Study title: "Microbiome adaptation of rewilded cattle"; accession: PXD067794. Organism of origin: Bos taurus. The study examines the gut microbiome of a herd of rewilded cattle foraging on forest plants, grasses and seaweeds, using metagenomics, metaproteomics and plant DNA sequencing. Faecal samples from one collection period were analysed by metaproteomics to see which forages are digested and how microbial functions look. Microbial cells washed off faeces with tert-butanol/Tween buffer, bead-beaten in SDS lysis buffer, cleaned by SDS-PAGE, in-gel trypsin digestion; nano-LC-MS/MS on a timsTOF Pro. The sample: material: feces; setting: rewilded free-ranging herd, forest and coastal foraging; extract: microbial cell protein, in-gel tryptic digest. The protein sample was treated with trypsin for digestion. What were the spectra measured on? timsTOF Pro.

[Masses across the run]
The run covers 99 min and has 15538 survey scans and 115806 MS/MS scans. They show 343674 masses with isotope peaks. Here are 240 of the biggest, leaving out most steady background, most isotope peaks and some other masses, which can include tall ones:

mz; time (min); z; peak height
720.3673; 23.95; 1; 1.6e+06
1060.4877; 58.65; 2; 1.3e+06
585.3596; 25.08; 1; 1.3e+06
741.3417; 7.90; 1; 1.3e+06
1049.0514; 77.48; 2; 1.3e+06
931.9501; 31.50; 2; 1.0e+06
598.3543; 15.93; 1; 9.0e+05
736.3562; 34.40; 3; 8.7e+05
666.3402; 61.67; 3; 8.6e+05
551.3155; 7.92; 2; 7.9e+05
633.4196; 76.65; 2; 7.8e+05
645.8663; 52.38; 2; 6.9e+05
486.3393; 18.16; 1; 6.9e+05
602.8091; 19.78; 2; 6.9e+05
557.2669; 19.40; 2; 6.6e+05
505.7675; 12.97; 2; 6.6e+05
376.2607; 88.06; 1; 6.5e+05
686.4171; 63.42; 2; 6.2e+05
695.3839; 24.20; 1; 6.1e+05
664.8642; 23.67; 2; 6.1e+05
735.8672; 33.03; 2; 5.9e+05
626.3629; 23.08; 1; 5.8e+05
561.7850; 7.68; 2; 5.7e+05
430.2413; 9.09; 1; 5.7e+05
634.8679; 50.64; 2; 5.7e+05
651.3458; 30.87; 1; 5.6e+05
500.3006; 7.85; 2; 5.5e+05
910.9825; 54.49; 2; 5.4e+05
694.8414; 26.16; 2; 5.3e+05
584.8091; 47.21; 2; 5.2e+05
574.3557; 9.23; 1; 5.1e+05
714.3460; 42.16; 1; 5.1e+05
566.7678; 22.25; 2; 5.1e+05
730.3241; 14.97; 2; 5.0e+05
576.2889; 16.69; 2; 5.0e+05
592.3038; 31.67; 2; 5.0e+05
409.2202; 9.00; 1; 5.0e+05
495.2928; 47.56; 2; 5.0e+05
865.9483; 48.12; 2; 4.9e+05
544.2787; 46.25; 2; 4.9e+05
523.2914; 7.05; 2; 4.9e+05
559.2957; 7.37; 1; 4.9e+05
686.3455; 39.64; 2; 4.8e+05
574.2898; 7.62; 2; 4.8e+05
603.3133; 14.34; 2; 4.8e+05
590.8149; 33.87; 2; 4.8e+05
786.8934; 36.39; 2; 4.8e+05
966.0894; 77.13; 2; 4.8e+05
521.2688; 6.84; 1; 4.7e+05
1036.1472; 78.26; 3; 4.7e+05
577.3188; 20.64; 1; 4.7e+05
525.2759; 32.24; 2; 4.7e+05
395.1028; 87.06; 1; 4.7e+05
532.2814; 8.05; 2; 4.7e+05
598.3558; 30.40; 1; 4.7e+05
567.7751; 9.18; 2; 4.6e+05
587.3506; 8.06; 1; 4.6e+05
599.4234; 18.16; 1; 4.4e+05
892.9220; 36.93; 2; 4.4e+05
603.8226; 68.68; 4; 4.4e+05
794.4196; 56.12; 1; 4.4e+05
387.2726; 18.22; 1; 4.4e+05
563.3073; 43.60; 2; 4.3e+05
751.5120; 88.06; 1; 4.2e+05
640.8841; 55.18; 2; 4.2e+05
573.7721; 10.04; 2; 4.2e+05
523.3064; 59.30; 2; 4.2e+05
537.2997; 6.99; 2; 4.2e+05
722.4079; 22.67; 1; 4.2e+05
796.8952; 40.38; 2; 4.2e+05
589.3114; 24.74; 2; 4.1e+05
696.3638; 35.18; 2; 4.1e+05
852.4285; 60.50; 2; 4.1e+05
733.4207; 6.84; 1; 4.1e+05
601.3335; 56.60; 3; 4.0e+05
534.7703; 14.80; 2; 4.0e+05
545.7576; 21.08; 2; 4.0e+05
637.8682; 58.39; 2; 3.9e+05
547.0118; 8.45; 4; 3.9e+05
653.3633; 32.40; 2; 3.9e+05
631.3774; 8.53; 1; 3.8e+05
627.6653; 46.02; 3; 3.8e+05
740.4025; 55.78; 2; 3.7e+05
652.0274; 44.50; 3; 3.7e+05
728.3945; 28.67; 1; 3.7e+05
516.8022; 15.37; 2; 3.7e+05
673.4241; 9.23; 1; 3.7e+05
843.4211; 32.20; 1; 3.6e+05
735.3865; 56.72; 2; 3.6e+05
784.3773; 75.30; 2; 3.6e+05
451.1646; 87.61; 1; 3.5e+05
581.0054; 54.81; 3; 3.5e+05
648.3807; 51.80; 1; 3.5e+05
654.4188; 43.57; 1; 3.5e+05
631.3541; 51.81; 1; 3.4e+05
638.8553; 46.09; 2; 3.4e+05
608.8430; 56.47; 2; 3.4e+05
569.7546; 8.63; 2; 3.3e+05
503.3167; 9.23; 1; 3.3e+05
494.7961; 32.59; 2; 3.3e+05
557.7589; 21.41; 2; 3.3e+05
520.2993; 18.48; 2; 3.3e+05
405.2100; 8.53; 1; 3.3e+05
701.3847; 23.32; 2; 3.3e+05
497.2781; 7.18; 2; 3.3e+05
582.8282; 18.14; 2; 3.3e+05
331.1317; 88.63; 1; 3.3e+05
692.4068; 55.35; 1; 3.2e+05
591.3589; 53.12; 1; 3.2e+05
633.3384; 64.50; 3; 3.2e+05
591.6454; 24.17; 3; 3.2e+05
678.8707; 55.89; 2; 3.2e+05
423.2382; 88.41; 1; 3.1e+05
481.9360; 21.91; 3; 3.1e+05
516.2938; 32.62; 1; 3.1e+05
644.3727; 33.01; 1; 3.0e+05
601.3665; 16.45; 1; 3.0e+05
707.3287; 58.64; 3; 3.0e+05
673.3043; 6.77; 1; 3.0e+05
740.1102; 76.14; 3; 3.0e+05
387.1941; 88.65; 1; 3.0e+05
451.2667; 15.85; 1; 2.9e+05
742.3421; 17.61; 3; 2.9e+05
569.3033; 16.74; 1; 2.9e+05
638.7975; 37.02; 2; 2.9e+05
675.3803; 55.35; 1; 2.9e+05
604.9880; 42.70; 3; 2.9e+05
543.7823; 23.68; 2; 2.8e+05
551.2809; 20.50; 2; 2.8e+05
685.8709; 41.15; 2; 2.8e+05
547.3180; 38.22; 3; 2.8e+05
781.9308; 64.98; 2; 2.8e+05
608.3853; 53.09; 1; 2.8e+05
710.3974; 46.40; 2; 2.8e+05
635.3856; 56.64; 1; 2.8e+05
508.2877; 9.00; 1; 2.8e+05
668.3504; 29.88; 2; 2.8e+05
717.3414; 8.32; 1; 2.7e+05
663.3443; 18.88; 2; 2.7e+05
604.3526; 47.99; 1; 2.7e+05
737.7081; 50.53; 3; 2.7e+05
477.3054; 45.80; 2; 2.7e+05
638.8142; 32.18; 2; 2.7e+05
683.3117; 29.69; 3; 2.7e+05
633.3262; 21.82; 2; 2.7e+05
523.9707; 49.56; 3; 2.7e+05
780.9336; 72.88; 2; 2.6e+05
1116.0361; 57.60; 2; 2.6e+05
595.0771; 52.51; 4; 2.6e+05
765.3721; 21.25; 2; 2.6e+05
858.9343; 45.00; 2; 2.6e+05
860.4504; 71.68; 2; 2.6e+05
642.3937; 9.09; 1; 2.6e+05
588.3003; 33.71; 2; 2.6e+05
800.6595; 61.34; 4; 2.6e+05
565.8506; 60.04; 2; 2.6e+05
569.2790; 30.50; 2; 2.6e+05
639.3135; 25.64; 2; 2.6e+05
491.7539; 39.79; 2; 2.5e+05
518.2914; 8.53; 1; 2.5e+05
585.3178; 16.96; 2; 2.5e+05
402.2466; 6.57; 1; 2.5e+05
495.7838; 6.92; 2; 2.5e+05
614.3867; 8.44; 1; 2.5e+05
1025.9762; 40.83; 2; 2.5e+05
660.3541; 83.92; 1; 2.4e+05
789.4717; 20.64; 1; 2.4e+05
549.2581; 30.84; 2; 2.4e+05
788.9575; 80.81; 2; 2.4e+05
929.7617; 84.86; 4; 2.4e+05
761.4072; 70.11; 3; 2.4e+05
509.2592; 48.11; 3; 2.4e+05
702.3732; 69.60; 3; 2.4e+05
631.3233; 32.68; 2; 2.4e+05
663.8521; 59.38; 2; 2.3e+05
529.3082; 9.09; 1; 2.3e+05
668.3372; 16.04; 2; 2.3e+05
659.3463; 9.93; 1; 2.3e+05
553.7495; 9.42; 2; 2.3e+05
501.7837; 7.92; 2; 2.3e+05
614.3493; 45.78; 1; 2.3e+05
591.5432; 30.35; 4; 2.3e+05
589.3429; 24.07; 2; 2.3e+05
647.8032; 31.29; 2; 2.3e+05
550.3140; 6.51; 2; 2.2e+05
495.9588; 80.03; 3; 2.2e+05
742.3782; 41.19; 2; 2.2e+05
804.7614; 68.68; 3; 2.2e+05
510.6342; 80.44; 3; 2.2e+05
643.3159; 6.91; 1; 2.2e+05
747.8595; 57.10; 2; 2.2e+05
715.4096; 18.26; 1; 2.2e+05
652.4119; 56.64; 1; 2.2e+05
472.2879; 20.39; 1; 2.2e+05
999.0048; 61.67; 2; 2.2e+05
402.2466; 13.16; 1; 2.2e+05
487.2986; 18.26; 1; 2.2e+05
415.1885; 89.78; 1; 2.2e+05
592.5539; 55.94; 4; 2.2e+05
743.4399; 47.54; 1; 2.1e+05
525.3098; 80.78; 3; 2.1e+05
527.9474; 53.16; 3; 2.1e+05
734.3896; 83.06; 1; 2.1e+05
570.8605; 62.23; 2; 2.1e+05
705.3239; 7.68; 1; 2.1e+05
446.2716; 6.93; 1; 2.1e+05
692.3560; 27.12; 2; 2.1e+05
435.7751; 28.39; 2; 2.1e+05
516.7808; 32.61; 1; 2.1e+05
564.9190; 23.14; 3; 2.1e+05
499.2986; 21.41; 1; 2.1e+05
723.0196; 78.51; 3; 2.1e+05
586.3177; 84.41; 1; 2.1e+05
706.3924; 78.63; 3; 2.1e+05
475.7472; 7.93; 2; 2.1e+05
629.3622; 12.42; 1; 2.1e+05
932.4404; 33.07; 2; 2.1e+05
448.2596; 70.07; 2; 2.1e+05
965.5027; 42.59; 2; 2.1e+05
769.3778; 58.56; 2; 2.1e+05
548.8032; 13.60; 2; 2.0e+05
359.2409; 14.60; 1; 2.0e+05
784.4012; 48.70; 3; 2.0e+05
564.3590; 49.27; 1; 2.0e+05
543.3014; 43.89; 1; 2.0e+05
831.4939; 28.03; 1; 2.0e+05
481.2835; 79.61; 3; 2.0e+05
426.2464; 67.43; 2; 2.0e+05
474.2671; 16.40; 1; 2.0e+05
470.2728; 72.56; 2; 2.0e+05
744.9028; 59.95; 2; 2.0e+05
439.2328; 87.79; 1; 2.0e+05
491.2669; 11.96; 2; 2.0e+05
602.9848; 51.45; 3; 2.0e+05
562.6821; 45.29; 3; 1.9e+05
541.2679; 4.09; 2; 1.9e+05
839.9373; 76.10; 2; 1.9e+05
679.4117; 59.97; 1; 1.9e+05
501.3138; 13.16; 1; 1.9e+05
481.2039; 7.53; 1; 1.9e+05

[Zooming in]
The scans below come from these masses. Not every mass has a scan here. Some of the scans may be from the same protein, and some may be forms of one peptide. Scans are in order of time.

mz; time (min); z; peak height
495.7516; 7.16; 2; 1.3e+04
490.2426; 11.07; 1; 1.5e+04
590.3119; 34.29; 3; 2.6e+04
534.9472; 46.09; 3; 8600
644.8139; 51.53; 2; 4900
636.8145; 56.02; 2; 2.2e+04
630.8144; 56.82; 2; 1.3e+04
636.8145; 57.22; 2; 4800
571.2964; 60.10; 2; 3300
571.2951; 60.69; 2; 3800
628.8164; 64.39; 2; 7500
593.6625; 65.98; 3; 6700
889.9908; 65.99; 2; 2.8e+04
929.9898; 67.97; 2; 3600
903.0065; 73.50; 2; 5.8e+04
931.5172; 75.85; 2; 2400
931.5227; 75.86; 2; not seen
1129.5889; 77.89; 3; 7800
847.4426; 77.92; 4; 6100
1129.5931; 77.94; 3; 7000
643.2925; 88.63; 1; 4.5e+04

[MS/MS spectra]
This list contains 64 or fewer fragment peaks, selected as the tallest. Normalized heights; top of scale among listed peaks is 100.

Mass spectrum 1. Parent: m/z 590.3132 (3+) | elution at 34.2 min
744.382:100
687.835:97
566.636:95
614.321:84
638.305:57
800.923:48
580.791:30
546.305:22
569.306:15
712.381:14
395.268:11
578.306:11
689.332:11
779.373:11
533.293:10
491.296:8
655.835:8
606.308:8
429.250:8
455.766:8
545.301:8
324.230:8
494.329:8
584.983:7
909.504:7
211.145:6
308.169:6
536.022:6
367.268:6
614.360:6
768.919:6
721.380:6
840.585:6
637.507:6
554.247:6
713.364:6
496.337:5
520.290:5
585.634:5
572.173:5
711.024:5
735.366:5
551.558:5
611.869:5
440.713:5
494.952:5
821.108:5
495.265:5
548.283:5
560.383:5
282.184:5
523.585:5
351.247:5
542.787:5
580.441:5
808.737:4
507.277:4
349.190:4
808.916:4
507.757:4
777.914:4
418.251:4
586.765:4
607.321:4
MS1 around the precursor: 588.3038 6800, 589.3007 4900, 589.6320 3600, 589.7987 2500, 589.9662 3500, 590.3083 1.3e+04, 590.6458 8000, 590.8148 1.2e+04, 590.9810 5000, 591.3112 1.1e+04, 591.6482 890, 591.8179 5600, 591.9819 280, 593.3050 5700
Interpretation: APILVDGKDVM(+15.99)PEVNR, fairly high
Peak annotations:
| m/z | ion |
|---|---|
| 211.15 | internal-PI |
| 282.18 | b3 |
| 324.23 | internal-PIL |
| 367.27 | a4 |
| 395.27 | b4 |
| 494.33 | b5 |
| 566.64 | y15^3+ |
| 569.31 | b11-H2O^2+ |
| 578.31 | b11^2+ |
| 580.79 | y10^2+ |
| 606.31 | y11-CH4SO^2+ |
| 614.32 | y5 |
| 638.31 | y11^2+ |
| 655.84 | y12-CH4SO^2+ |
| 687.84 | y12^2+ |
| 712.38 | y13-CH4SO^2+ |
| 735.37 | y13-H2O^2+ |
| 744.38 | y13^2+ |
| 768.92 | y14-CH4SO^2+ |
| 800.92 | y14^2+ |
| 909.50 | b9 |

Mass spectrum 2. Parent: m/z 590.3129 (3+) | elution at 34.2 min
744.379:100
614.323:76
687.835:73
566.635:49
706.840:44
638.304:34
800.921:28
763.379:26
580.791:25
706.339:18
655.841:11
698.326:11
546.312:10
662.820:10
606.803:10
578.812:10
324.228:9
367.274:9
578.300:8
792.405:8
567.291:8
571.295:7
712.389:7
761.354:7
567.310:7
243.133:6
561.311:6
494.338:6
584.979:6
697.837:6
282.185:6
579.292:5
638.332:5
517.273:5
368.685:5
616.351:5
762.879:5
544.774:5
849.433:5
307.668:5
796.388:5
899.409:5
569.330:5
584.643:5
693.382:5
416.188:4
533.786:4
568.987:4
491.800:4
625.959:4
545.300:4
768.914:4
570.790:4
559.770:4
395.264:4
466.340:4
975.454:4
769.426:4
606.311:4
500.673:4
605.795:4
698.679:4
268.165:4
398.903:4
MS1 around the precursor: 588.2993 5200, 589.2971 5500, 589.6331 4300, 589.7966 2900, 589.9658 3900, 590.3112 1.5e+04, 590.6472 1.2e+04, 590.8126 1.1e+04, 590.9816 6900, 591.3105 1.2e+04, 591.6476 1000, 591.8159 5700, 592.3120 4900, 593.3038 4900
The same precursor as scan 1 and at about the same time. Recurring here: scan 1's b11^2+, y5, y10^2+, y11^2+, y12^2+, y13^2+, y14^2+ and y15^3+.
Interpretation: APILVDGKDVM(+15.99)PEVNR, high
Peak annotations:
| m/z | ion |
|---|---|
| 282.19 | b3 |
| 307.67 | y5^2+ |
| 324.23 | internal-PIL |
| 395.26 | b4 |
| 466.34 | a5 |
| 494.34 | b5 |
| 517.27 | y4 |
| 566.64 | y15^3+ |
| 578.30 | b11^2+ |
| 580.79 | y10^2+ |
| 584.64 | parent-NH3^3+ |
| 584.98 | parent-NH3^3+ isotope |
| 614.32 | y5 |
| 638.30 | y11^2+ |
| 655.84 | y12-CH4SO^2+ |
| 687.84 | y12^2+ |
| 744.38 | y13^2+ |
| 761.35 | y6 |
| 792.41 | y14-NH3^2+ |
| 800.92 | y14^2+ |
| 849.43 | y15^2+ |
| 975.45 | y8 |

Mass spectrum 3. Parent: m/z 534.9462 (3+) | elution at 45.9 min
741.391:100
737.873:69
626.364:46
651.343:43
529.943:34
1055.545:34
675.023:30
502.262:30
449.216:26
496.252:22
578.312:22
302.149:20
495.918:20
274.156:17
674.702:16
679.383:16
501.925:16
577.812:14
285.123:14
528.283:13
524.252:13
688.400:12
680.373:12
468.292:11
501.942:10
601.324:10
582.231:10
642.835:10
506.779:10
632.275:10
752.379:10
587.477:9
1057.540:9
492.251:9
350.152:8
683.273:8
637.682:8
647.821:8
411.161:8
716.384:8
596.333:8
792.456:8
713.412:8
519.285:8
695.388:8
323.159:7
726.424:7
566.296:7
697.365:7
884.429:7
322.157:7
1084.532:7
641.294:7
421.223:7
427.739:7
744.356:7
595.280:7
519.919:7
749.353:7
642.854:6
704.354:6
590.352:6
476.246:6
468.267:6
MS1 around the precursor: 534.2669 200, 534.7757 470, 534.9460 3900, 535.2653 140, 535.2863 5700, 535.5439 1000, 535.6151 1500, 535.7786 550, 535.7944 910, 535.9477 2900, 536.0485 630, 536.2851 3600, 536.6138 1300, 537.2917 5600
Interpretation: VW(+15.99)FVSNIDGTHIAK, fairly high
Peak annotations:
| m/z | ion |
|---|---|
| 274.16 | a2 |
| 302.15 | b2 |
| 411.16 | internal-DGTH |
| 421.22 | a3 |
| 427.74 | y8^2+ |
| 449.22 | b3 |
| 468.29 | y4 |
| 476.25 | y9-NH3^2+ |
| 501.93 | y13^3+ |
| 528.28 | y10^2+ |
| 577.81 | y11^2+ |
| 626.36 | y6 |
| 642.84 | y12-NH3^2+ |
| 651.34 | y12^2+ |
| 741.39 | y7 |
| 749.35 | b6 |
| 752.38 | y13^2+ |
| 1055.55 | y10 |

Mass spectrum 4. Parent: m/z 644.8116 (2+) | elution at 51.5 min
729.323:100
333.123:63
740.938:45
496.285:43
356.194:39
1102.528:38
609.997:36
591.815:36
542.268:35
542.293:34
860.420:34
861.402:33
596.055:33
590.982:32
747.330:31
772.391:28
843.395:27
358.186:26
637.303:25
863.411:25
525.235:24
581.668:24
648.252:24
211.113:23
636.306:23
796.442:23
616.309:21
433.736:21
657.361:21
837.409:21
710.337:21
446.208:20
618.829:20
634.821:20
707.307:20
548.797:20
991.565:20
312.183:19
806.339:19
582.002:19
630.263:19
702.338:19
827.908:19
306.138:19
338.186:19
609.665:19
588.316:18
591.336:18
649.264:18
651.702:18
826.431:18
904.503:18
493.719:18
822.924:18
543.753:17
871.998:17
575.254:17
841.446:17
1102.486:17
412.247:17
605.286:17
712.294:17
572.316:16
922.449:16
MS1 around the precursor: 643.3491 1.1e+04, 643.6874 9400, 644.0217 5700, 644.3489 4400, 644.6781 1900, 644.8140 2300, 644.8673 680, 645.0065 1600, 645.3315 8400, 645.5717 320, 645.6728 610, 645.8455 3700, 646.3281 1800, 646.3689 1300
Interpretation: NW(+31.99)IDSVINQPA, fairly high
Peak annotations:
| m/z | ion |
|---|---|
| 333.12 | b2 |
| 356.19 | internal-INQ |
| 446.21 | b3 |
| 542.29 | y5 |
| 630.26 | b5-H2O |
| 636.31 | parent-NH3^2+ |
| 648.25 | b5 |
| 729.32 | b6-H2O |
| 747.33 | b6 |
| 843.40 | b7-NH3 |
| 860.42 | b7 |
| 1102.53 | b9 |

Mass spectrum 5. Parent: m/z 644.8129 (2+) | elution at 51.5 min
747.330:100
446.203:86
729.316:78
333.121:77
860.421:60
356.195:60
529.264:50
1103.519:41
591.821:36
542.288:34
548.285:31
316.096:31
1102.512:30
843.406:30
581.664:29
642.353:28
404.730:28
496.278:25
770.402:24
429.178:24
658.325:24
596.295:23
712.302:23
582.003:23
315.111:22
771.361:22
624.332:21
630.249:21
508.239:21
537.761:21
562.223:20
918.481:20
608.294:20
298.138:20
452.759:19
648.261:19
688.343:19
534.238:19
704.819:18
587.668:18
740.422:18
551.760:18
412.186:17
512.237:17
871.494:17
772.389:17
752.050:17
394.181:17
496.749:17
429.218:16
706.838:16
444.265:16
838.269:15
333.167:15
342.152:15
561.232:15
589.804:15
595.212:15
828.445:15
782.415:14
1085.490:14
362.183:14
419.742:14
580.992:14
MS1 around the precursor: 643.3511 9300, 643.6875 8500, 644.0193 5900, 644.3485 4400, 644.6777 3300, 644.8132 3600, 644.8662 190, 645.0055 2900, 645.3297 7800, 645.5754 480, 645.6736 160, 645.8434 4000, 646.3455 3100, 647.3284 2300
Same precursor as scan 4 and at about the same time. Shared peaks include that scan's b2, b3, b5, b6, b7, b9 and y5.
Interpretation: NW(+31.99)IDSVINQPA, fairly high
Peak annotations:
| m/z | ion |
|---|---|
| 298.14 | y3-NH3 |
| 315.11 | b2-H2O |
| 316.10 | b2-NH3 |
| 333.12 | b2 |
| 356.20 | internal-INQ |
| 412.19 | y4-NH3 |
| 429.18 | b3-NH3 |
| 429.22 | y4 |
| 446.20 | b3 |
| 542.29 | y5 |
| 561.23 | b4 |
| 624.33 | y6-NH3 |
| 630.25 | b5-H2O |
| 648.26 | b5 |
| 729.32 | b6-H2O |
| 747.33 | b6 |
| 843.41 | y8 |
| 860.42 | b7 |
| 1085.49 | b9-NH3 |
| 1102.51 | b9 |
| 1103.52 | b9 isotope |

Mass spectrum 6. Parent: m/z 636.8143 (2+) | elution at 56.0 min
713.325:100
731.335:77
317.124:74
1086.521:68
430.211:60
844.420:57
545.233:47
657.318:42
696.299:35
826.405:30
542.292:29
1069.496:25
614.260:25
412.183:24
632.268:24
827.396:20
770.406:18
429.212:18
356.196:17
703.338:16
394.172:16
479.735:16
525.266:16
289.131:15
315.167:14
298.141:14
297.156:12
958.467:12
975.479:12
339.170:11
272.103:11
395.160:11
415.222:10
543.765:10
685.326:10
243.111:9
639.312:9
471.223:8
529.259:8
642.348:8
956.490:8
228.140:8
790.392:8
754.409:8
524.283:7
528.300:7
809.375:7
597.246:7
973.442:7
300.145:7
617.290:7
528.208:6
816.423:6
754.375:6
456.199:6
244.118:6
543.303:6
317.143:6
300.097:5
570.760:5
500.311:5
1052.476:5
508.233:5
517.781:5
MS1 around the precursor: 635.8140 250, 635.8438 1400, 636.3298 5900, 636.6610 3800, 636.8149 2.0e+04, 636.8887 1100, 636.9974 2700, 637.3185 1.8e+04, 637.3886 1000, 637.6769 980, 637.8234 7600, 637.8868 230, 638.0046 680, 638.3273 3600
Relative to scan 4, this peptide measures about 15.99 Da lighter. Shared peaks include scan 4's y5. Shifted by that mass: scan 4's b2 to 317.12, b3 to 430.21, b5 to 632.27, b6 to 731.34, b7 to 844.42.
Interpretation: NW(+15.99)IDSVINQPA, medium
Peak annotations:
| m/z | ion |
|---|---|
| 243.11 | internal-NQ |
| 289.13 | a2 |
| 297.16 | y3-H2O |
| 298.14 | y3-NH3 |
| 300.10 | b2-NH3 |
| 315.17 | y3 |
| 317.12 | b2 |
| 412.18 | y4-NH3 |
| 415.22 | internal-IDSV |
| 429.21 | y4 |
| 430.21 | b3 |
| 525.27 | y5-NH3 |
| 528.21 | b4-NH3 |
| 542.29 | y5 |
| 545.23 | b4 |
| 614.26 | b5-H2O |
| 632.27 | b5 |
| 703.34 | a6 |
| 713.33 | b6-H2O |
| 731.34 | b6 |
| 816.42 | a7 |
| 826.41 | b7-H2O |
| 827.40 | b7-NH3 |
| 844.42 | b7 |
| 958.47 | b8 |
| 1069.50 | b9-NH3 |
| 1086.52 | b9 |

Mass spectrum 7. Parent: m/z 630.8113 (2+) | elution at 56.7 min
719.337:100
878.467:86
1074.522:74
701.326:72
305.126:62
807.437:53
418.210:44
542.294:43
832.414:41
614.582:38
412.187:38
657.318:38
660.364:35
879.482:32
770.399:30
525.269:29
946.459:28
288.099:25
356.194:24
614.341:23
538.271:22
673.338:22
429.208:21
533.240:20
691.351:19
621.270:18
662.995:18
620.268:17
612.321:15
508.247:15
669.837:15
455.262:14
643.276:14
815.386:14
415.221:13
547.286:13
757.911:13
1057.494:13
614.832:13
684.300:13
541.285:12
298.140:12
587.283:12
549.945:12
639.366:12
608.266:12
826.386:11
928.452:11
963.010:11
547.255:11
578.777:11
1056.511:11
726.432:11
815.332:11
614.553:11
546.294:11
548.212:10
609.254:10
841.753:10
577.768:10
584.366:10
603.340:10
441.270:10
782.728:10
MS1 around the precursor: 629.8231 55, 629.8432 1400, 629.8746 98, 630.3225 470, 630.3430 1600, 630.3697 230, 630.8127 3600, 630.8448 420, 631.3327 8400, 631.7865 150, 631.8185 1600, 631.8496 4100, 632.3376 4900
Against scan 4, this peptide measures about 28.00 Da lighter. Shared peaks include that scan's y5. Shifted by that mass: scan 4's b2 to 305.13, b3 to 418.21, b6 to 719.34, b7 to 832.41, b9 to 1074.52.
Interpretation: NW(+3.99)IDSVINQPA, fairly high
Peak annotations:
| m/z | ion |
|---|---|
| 288.10 | b2-NH3 |
| 298.14 | y3-NH3 |
| 305.13 | b2 |
| 356.19 | internal-INQ |
| 412.19 | y4-NH3 |
| 415.22 | internal-IDSV |
| 418.21 | b3 |
| 429.21 | y4 |
| 455.26 | internal-VINQ |
| 525.27 | y5-NH3 |
| 533.24 | b4 |
| 542.29 | y5 |
| 620.27 | b5 |
| 701.33 | b6-H2O |
| 719.34 | b6 |
| 815.39 | b7-NH3 |
| 826.39 | y8-NH3 |
| 832.41 | b7 |
| 928.45 | b8-H2O |
| 946.46 | b8 |
| 1056.51 | b9-H2O |
| 1057.49 | b9-NH3 |
| 1074.52 | b9 |

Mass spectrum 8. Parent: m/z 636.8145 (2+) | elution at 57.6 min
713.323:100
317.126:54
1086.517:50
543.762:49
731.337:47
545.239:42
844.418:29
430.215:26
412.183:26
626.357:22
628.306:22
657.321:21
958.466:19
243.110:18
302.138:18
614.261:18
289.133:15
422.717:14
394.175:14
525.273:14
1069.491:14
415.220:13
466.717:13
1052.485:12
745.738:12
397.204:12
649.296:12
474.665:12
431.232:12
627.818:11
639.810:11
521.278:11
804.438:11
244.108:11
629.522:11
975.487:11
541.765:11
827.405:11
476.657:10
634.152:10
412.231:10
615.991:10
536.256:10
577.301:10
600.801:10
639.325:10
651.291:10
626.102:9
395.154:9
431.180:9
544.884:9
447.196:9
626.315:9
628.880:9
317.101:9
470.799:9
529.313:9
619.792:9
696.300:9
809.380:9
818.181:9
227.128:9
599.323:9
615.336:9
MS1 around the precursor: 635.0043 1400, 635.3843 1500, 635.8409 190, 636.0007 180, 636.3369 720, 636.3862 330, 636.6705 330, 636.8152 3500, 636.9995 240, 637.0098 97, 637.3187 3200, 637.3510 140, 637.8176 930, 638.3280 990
Compared with scan 7, this peptide measures about 12.01 Da heavier. Moved by the same mass: scan 7's b2 to 317.13, b3 to 430.22, b4 to 545.24, b6 to 731.34, b7 to 844.42.
Interpretation: NW(+15.99)IDSVINQPA, medium
Peak annotations:
| m/z | ion |
|---|---|
| 243.11 | internal-NQ |
| 289.13 | a2 |
| 302.14 | internal-DSV |
| 317.13 | b2 |
| 412.18 | y4-NH3 |
| 415.22 | internal-IDSV |
| 430.22 | b3 |
| 525.27 | y5-NH3 |
| 545.24 | b4 |
| 614.26 | b5-H2O |
| 627.82 | parent-H2O^2+ |
| 628.31 | parent-NH3^2+ |
| 713.32 | b6-H2O |
| 731.34 | b6 |
| 827.41 | b7-NH3 |
| 844.42 | b7 |
| 958.47 | b8 |
| 1069.49 | b9-NH3 |
| 1086.52 | b9 |

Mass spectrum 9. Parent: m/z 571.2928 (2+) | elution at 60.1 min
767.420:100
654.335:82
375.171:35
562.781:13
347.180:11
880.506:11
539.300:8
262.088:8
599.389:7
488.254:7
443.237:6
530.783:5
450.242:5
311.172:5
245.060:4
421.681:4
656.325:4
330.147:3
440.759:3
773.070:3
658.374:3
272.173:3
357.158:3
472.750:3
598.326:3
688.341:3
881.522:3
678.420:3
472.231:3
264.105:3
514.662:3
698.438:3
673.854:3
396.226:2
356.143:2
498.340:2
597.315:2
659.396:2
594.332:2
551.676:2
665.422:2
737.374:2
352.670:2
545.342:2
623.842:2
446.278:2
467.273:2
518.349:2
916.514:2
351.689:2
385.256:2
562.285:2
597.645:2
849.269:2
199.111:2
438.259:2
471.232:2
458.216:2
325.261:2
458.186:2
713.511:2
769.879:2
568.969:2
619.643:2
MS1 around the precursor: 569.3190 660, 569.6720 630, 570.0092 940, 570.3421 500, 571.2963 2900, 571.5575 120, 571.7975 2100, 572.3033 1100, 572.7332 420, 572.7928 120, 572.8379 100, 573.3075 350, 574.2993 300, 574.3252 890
Interpretation: unknown

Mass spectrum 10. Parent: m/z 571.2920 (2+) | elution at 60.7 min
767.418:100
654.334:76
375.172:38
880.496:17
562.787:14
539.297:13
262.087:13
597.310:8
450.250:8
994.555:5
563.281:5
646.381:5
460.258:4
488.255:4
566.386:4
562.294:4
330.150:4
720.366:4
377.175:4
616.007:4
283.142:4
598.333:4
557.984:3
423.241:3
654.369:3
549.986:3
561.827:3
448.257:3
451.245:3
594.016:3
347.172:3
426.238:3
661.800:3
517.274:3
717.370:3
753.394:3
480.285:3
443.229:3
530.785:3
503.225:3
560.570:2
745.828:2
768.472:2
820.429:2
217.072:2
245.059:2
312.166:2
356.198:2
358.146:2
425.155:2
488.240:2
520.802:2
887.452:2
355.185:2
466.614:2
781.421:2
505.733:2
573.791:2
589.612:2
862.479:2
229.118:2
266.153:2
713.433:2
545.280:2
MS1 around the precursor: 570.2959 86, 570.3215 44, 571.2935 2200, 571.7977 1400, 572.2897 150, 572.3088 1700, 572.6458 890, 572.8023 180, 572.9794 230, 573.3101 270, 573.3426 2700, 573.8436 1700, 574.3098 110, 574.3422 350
Interpretation: M(+15.99)NLLHQVS(+27.99)R, fairly high
Peak annotations:
| m/z | ion |
|---|---|
| 245.06 | b2-NH3 |
| 262.09 | b2 |
| 347.17 | a3 |
| 358.15 | b3-NH3 |
| 375.17 | b3 |
| 460.26 | a4 |
| 488.26 | b4 |
| 517.27 | y4 |
| 539.30 | parent-CH4SO^2+ |
| 562.29 | parent-H2O^2+ |
| 562.79 | parent-NH3^2+ |
| 654.33 | y5 |
| 767.42 | y6 |
| 880.50 | y7 |
| 994.56 | y8 |

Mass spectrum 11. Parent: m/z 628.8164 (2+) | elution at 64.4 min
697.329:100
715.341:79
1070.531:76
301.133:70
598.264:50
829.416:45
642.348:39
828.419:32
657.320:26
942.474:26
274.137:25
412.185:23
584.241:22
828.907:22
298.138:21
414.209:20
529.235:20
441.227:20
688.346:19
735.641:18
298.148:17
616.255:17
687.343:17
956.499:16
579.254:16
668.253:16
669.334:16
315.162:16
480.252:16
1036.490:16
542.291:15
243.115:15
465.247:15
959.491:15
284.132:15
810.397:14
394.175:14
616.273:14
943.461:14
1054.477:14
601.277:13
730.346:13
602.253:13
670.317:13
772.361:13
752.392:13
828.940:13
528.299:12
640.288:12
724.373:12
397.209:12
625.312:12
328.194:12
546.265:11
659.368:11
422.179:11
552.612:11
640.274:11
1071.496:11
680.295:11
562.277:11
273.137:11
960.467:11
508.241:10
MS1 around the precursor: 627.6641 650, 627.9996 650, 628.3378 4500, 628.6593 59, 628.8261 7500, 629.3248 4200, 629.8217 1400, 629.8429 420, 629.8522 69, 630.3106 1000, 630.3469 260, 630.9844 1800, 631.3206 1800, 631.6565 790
Relative to scan 7, this peptide measures about 3.99 Da lighter. The peaks in common include that scan's y5. Moved by the same mass: scan 7's b2 to 301.13, b3 to 414.21, b5 to 616.27, b6 to 715.34, b7 to 828.42.
Interpretation: NWIDSVINQPA, high
Peak annotations:
| m/z | ion |
|---|---|
| 273.14 | a2 |
| 298.14 | y3-NH3 |
| 301.13 | b2 |
| 315.16 | y3 |
| 412.19 | y4-NH3 |
| 414.21 | b3 |
| 529.24 | b4 |
| 542.29 | y5 |
| 598.26 | b5-H2O |
| 616.27 | b5 |
| 687.34 | a6 |
| 697.33 | b6-H2O |
| 715.34 | b6 |
| 828.42 | b7 |
| 942.47 | b8 |
| 956.50 | y9 |
| 1070.53 | b9 |

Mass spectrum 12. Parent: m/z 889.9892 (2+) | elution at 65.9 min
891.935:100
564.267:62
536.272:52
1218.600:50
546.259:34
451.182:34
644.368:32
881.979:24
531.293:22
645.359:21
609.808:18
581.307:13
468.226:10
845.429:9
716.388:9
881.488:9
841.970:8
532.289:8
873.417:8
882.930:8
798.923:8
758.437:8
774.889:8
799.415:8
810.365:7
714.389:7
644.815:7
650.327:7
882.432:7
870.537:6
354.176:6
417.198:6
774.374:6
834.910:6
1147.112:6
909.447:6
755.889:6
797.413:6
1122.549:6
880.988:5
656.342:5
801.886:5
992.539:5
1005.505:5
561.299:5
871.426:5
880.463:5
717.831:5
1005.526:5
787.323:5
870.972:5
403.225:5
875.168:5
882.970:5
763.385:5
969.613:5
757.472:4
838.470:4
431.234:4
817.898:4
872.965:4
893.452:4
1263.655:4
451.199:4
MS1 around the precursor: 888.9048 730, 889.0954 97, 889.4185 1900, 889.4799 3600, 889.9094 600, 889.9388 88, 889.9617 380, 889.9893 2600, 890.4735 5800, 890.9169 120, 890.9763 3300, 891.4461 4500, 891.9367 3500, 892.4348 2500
Interpretation: PQQNLNDVLLLQLDR, high
Peak annotations:
| m/z | ion |
|---|---|
| 354.18 | b3 |
| 403.23 | y3 |
| 451.20 | b4-NH3 |
| 468.23 | b4 |
| 531.29 | y4 |
| 564.27 | b5-NH3 |
| 581.31 | b5 |
| 644.37 | y5 |
| 810.37 | b7 |
| 870.54 | y7 |
| 880.99 | parent-H2O^2+ |
| 881.49 | parent-NH3^2+ |
| 909.45 | b8 |
| 969.61 | y8 |
| 1005.51 | b9-NH3 |

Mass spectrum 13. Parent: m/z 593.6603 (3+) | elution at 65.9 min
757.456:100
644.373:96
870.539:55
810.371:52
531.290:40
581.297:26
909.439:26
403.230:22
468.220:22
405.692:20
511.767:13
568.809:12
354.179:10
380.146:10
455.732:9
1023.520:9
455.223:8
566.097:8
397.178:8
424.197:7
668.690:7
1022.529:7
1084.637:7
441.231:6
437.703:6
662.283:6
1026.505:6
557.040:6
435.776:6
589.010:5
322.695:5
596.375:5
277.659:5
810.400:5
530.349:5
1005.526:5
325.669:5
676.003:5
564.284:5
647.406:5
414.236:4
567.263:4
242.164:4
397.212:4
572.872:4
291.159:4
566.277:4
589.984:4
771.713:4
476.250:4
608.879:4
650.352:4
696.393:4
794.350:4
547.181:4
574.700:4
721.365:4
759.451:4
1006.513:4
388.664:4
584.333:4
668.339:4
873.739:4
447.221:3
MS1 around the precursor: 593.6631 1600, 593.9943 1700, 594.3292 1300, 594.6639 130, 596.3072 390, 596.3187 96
Same neutral mass as scan 12, in a different charge state and at about the same time. Recurring here: that scan's b4, b5, b7, b8, y3, y4, y5 and y7.
Interpretation: PQQNLNDVLLLQLDR, high
Peak annotations:
| m/z | ion |
|---|---|
| 322.70 | y5^2+ |
| 354.18 | b3 |
| 403.23 | y3 |
| 435.78 | y7^2+ |
| 468.22 | b4 |
| 531.29 | y4 |
| 564.28 | b5-NH3 |
| 581.30 | b5 |
| 644.37 | y5 |
| 757.46 | y6 |
| 810.37 | b7 |
| 870.54 | y7 |
| 909.44 | b8 |
| 1022.53 | b9 |
| 1084.64 | y9 |

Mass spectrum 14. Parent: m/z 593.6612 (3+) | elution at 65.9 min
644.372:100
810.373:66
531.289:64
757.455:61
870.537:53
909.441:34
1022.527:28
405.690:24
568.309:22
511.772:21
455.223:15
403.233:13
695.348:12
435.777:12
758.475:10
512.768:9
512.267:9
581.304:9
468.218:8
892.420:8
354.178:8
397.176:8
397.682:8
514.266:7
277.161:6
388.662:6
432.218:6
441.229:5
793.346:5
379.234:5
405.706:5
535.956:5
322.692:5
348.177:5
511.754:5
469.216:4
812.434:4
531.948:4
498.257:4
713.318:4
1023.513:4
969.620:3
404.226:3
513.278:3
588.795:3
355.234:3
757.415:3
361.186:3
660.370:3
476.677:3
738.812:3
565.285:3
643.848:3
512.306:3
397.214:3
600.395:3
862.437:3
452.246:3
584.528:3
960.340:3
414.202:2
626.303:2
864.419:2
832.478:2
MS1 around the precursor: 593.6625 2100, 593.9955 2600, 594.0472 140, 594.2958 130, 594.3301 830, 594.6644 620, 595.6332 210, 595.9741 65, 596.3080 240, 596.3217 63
The same neutral mass as scan 12, in a different charge state and at about the same time. Shared peaks include that scan's b5, b7, b8, y3, y4, y5, y7 and y8.
Interpretation: PQQNLNDVLLLQLDR, high
Peak annotations:
| m/z | ion |
|---|---|
| 322.69 | y5^2+ |
| 354.18 | b3 |
| 355.23 | internal-LLQ |
| 379.23 | y6^2+ |
| 403.23 | y3 |
| 435.78 | y7^2+ |
| 468.22 | b4 |
| 513.28 | y4-H2O |
| 514.27 | y4-NH3 |
| 531.29 | y4 |
| 581.30 | b5 |
| 644.37 | y5 |
| 695.35 | b6 |
| 757.46 | y6 |
| 793.35 | b7-NH3 |
| 810.37 | b7 |
| 870.54 | y7 |
| 892.42 | b8-NH3 |
| 909.44 | b8 |
| 969.62 | y8 |
| 1022.53 | b9 |

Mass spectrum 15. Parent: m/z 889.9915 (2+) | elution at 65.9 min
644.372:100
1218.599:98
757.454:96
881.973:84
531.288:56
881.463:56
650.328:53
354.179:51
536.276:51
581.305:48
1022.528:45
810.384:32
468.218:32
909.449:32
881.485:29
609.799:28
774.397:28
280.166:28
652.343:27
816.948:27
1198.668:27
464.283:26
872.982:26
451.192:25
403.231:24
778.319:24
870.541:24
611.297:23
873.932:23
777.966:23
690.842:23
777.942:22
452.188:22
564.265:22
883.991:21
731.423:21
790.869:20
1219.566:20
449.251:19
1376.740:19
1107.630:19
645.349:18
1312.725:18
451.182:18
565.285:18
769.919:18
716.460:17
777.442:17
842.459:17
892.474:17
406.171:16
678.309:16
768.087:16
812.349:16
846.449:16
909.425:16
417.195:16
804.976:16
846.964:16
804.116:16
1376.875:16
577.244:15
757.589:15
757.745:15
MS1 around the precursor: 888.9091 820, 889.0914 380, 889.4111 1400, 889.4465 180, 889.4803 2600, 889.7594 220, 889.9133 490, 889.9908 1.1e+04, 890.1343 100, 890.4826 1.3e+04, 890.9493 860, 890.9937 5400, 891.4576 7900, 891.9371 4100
The same precursor as scan 12 and at about the same time. Shared peaks include scan 12's b4, b5, b7, b8, y3, y4, y5 and y7.
Interpretation: PQQNLNDVLLLQLDR, high
Peak annotations:
| m/z | ion |
|---|---|
| 354.18 | b3 |
| 403.23 | y3 |
| 451.19 | b4-NH3 |
| 468.22 | b4 |
| 531.29 | y4 |
| 581.31 | b5 |
| 644.37 | y5 |
| 678.31 | b6-NH3 |
| 757.45 | y6 |
| 777.44 | y13^2+ |
| 777.94 | y13^2+ isotope |
| 810.38 | b7 |
| 870.54 | y7 |
| 881.49 | parent-NH3^2+ |
| 909.45 | b8 |
| 1022.53 | b9 |
| 1198.67 | y10 |
| 1376.74 | b12 |

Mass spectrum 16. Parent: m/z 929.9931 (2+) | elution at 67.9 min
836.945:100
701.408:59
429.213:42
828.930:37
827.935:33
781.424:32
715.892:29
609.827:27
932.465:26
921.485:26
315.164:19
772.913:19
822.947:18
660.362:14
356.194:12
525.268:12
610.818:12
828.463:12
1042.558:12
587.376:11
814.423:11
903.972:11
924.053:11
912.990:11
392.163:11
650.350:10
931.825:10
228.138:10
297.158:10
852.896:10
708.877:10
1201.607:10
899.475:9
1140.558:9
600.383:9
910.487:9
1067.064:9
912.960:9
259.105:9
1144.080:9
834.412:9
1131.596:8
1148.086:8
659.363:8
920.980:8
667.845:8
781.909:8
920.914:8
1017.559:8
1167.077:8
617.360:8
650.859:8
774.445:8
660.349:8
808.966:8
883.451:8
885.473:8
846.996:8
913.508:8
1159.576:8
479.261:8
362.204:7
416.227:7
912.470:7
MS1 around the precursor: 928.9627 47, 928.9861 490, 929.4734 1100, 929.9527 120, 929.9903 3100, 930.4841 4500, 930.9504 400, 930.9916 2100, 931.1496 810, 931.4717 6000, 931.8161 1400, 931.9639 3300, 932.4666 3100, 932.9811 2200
Interpretation: VALFRNW(+15.99)IDSVINQPA, medium
Peak annotations:
| m/z | ion |
|---|---|
| 297.16 | y3-H2O |
| 315.16 | y3 |
| 356.19 | internal-INQ |
| 429.21 | y4 |
| 525.27 | y5-NH3 |
| 587.38 | b5 |
| 609.83 | b10^2+ |
| 650.35 | b11-H2O^2+ |
| 659.36 | b11^2+ |
| 701.41 | b6 |
| 715.89 | b12^2+ |
| 772.91 | b13^2+ |
| 827.94 | b14-H2O^2+ |
| 836.95 | b14^2+ |
| 885.47 | b15^2+ |
| 920.98 | parent-H2O^2+ |
| 921.49 | parent-NH3^2+ |
| 1131.60 | b9 |
| 1140.56 | y10-H2O |
| 1201.61 | b10-NH3 |

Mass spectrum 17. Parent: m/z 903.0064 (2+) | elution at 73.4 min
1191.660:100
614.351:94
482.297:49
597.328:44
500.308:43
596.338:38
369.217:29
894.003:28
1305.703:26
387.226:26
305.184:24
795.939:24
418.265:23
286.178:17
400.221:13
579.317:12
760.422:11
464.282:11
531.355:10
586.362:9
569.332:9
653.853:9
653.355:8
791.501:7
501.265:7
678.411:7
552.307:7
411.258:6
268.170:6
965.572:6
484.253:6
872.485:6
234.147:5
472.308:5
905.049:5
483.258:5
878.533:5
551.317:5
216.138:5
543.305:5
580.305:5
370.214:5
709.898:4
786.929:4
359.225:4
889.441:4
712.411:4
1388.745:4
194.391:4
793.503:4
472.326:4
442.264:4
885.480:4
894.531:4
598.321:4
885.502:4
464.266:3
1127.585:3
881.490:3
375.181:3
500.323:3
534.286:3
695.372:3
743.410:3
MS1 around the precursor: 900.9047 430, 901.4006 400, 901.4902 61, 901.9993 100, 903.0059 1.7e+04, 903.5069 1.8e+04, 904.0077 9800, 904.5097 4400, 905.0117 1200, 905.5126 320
Interpretation: TLATLNPESSLFIIASK, high
Peak annotations:
| m/z | ion |
|---|---|
| 216.14 | y2-H2O |
| 234.15 | y2 |
| 268.17 | b3-H2O |
| 286.18 | b3 |
| 305.18 | y3 |
| 369.22 | b4-H2O |
| 387.23 | b4 |
| 400.22 | internal-ATLN |
| 418.27 | y4 |
| 482.30 | b5-H2O |
| 500.31 | b5 |
| 531.36 | y5 |
| 596.34 | y11^2+ |
| 597.33 | b6-NH3 |
| 614.35 | b6 |
| 653.36 | y12^2+ |
| 653.85 | y12^2+ isotope |
| 678.41 | y6 |
| 709.90 | y13^2+ |
| 760.42 | y14^2+ |
| 786.93 | y15-H2O^2+ |
| 791.50 | y7 |
| 795.94 | y15^2+ |
| 878.53 | y8 |
| 894.00 | parent-H2O^2+ |
| 965.57 | y9 |
| 1127.59 | b11 |
| 1191.66 | y11 |
| 1305.70 | y12 |

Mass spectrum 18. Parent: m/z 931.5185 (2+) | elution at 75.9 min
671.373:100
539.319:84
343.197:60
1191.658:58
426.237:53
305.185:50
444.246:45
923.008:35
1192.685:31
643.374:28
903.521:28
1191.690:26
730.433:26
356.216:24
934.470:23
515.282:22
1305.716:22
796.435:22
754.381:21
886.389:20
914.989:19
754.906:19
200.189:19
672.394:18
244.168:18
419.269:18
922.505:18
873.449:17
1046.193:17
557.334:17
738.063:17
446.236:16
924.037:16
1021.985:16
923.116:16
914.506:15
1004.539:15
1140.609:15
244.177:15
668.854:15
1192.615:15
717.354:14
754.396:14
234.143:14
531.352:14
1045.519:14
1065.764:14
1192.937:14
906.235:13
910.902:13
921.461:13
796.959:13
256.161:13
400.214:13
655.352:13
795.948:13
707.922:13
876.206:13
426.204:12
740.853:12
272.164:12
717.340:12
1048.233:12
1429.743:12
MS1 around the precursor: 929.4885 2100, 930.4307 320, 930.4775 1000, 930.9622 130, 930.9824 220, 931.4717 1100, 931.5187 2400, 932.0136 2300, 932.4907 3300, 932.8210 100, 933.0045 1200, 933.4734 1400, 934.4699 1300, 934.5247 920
Relative to scan 17, this peptide measures about 57.02 Da heavier. Recurring here: that scan's y2, y3, y5, y11, y12 and y15^2+. Shifted by that mass: scan 17's b3 to 343.20, b4 to 444.25, b5 to 557.33, b6 to 671.37.
Interpretation: (+57.02)-TLATLNPESSLFIIASK, medium
Peak annotations:
| m/z | ion |
|---|---|
| 234.14 | y2 |
| 244.17 | a2 |
| 272.16 | b2 |
| 305.19 | y3 |
| 343.20 | b3 |
| 426.24 | b4-H2O |
| 444.25 | b4 |
| 531.35 | y5 |
| 539.32 | b5-H2O |
| 557.33 | b5 |
| 671.37 | b6 |
| 795.95 | y15^2+ |
| 922.51 | parent-H2O^2+ |
| 923.01 | parent-NH3^2+ |
| 1191.66 | y11 |
| 1305.72 | y12 |

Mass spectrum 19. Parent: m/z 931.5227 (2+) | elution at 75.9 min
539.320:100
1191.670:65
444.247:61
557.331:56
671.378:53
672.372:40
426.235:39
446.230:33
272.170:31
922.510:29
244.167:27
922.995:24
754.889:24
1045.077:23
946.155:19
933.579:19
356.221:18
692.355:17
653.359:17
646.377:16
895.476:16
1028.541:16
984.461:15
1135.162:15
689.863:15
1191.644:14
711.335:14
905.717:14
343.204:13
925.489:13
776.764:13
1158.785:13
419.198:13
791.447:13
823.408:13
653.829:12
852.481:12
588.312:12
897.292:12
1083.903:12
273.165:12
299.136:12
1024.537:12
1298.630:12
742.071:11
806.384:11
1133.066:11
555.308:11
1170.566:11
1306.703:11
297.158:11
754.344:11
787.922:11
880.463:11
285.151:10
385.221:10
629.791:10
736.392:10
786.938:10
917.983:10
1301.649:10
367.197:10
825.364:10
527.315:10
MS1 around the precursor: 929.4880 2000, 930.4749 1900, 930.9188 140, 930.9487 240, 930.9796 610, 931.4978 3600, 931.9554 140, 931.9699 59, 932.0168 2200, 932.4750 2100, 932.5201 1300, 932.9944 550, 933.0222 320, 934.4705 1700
Interpretation: (+57.02)-TLATLNPESSLFIIASK, very low
Peak annotations:
| m/z | ion |
|---|---|
| 244.17 | a2 |
| 343.20 | b3 |
| 426.24 | b4-H2O |
| 444.25 | b4 |
| 539.32 | b5-H2O |
| 557.33 | b5 |
| 653.36 | y12^2+ |
| 671.38 | b6 |
| 786.94 | y15-H2O^2+ |
| 852.48 | y16^2+ |
| 922.51 | parent-H2O^2+ |
| 923.00 | parent-NH3^2+ |
| 1191.67 | y11 |

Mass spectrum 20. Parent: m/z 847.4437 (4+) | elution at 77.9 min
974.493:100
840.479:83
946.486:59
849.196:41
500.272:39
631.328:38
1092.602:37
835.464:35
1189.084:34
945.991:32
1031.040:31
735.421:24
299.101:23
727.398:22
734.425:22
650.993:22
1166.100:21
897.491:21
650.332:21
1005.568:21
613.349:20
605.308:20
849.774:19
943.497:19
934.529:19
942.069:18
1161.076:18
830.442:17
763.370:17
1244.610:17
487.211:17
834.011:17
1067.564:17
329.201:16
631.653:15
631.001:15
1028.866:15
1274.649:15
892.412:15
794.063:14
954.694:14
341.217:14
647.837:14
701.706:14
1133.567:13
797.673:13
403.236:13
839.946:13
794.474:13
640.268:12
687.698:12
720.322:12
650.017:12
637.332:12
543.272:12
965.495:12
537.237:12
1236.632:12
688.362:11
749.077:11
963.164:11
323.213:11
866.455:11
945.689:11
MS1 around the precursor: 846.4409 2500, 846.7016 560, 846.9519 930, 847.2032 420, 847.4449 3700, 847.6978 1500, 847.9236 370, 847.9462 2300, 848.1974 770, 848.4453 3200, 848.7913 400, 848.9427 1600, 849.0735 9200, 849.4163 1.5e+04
Interpretation: AITDVINIGIGGSDLGPLM(+15.99)VTEALKPYSSEGPR, fairly high
Peak annotations:
| m/z | ion |
|---|---|
| 341.22 | internal-INI |
| 500.27 | b5 |
| 613.35 | b6 |
| 631.00 | y17^3+ |
| 687.70 | y19^3+ |
| 727.40 | b7 |
| 840.48 | b8 |
| 849.77 | y25^3+ |
| 892.41 | y8 |
| 897.49 | b9 |
| 945.99 | y17^2+ |
| 946.49 | y17^2+ isotope |
| 963.16 | y28^3+ |
| 965.50 | y18-H2O^2+ |
| 974.49 | y18^2+ |
| 1031.04 | y19^2+ |
| 1189.08 | y23^2+ |
| 1236.63 | y24-H2O^2+ |

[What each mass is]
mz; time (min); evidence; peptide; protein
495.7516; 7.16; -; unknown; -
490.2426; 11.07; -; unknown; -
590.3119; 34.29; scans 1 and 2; APILVDGKDVM(+15.99)PEVNR; GPI
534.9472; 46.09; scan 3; VW(+15.99)FVSNIDGTHIAK; GPI
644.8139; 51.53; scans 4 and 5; NW(+31.99)IDSVINQPA; AZU1
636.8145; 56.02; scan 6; NW(+15.99)IDSVINQPA (uncertain); AZU1, if the peptide is right
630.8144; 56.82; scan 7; NW(+3.99)IDSVINQPA; AZU1
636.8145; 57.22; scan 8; NW(+15.99)IDSVINQPA (uncertain); AZU1, if the peptide is right
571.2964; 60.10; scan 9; unknown; -
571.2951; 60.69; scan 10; M(+15.99)NLLHQVS(+27.99)R; B4GALT4
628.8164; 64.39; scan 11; NWIDSVINQPA; AZU1
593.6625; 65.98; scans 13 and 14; PQQNLNDVLLLQLDR; AZU1
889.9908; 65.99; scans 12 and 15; PQQNLNDVLLLQLDR; AZU1
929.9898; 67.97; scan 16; VALFRNW(+15.99)IDSVINQPA (uncertain); AZU1, if the peptide is right
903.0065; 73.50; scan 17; TLATLNPESSLFIIASK; GPI
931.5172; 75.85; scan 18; (+57.02)-TLATLNPESSLFIIASK (uncertain); GPI, if the peptide is right
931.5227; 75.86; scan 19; (+57.02)-TLATLNPESSLFIIASK (only a guess); GPI, if the peptide is right
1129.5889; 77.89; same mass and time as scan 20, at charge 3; AITDVINIGIGGSDLGPLM(+15.99)VTEALKPYSSEGPR; GPI
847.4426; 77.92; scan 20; AITDVINIGIGGSDLGPLM(+15.99)VTEALKPYSSEGPR; GPI
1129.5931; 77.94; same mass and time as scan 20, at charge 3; AITDVINIGIGGSDLGPLM(+15.99)VTEALKPYSSEGPR; GPI
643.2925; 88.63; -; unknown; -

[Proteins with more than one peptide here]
- Scans 1, 2, 3, 17 and 20: 4 peptides of Glucose-6-phosphate isomerase (GPI, Q3ZBD7). These scans cover residues 109-124 and 148-211 of its 557 residues. Scans 18 and 19 may belong here too.
- Scans 4, 5, 7, 11, 12, 13, 14 and 15: 2 peptides of Azurocidin (AZU1, A0AAA9RU90). These scans cover residues 314-328 and 442-452 of its 452 residues. Scans 6, 8 and 16 may belong here too.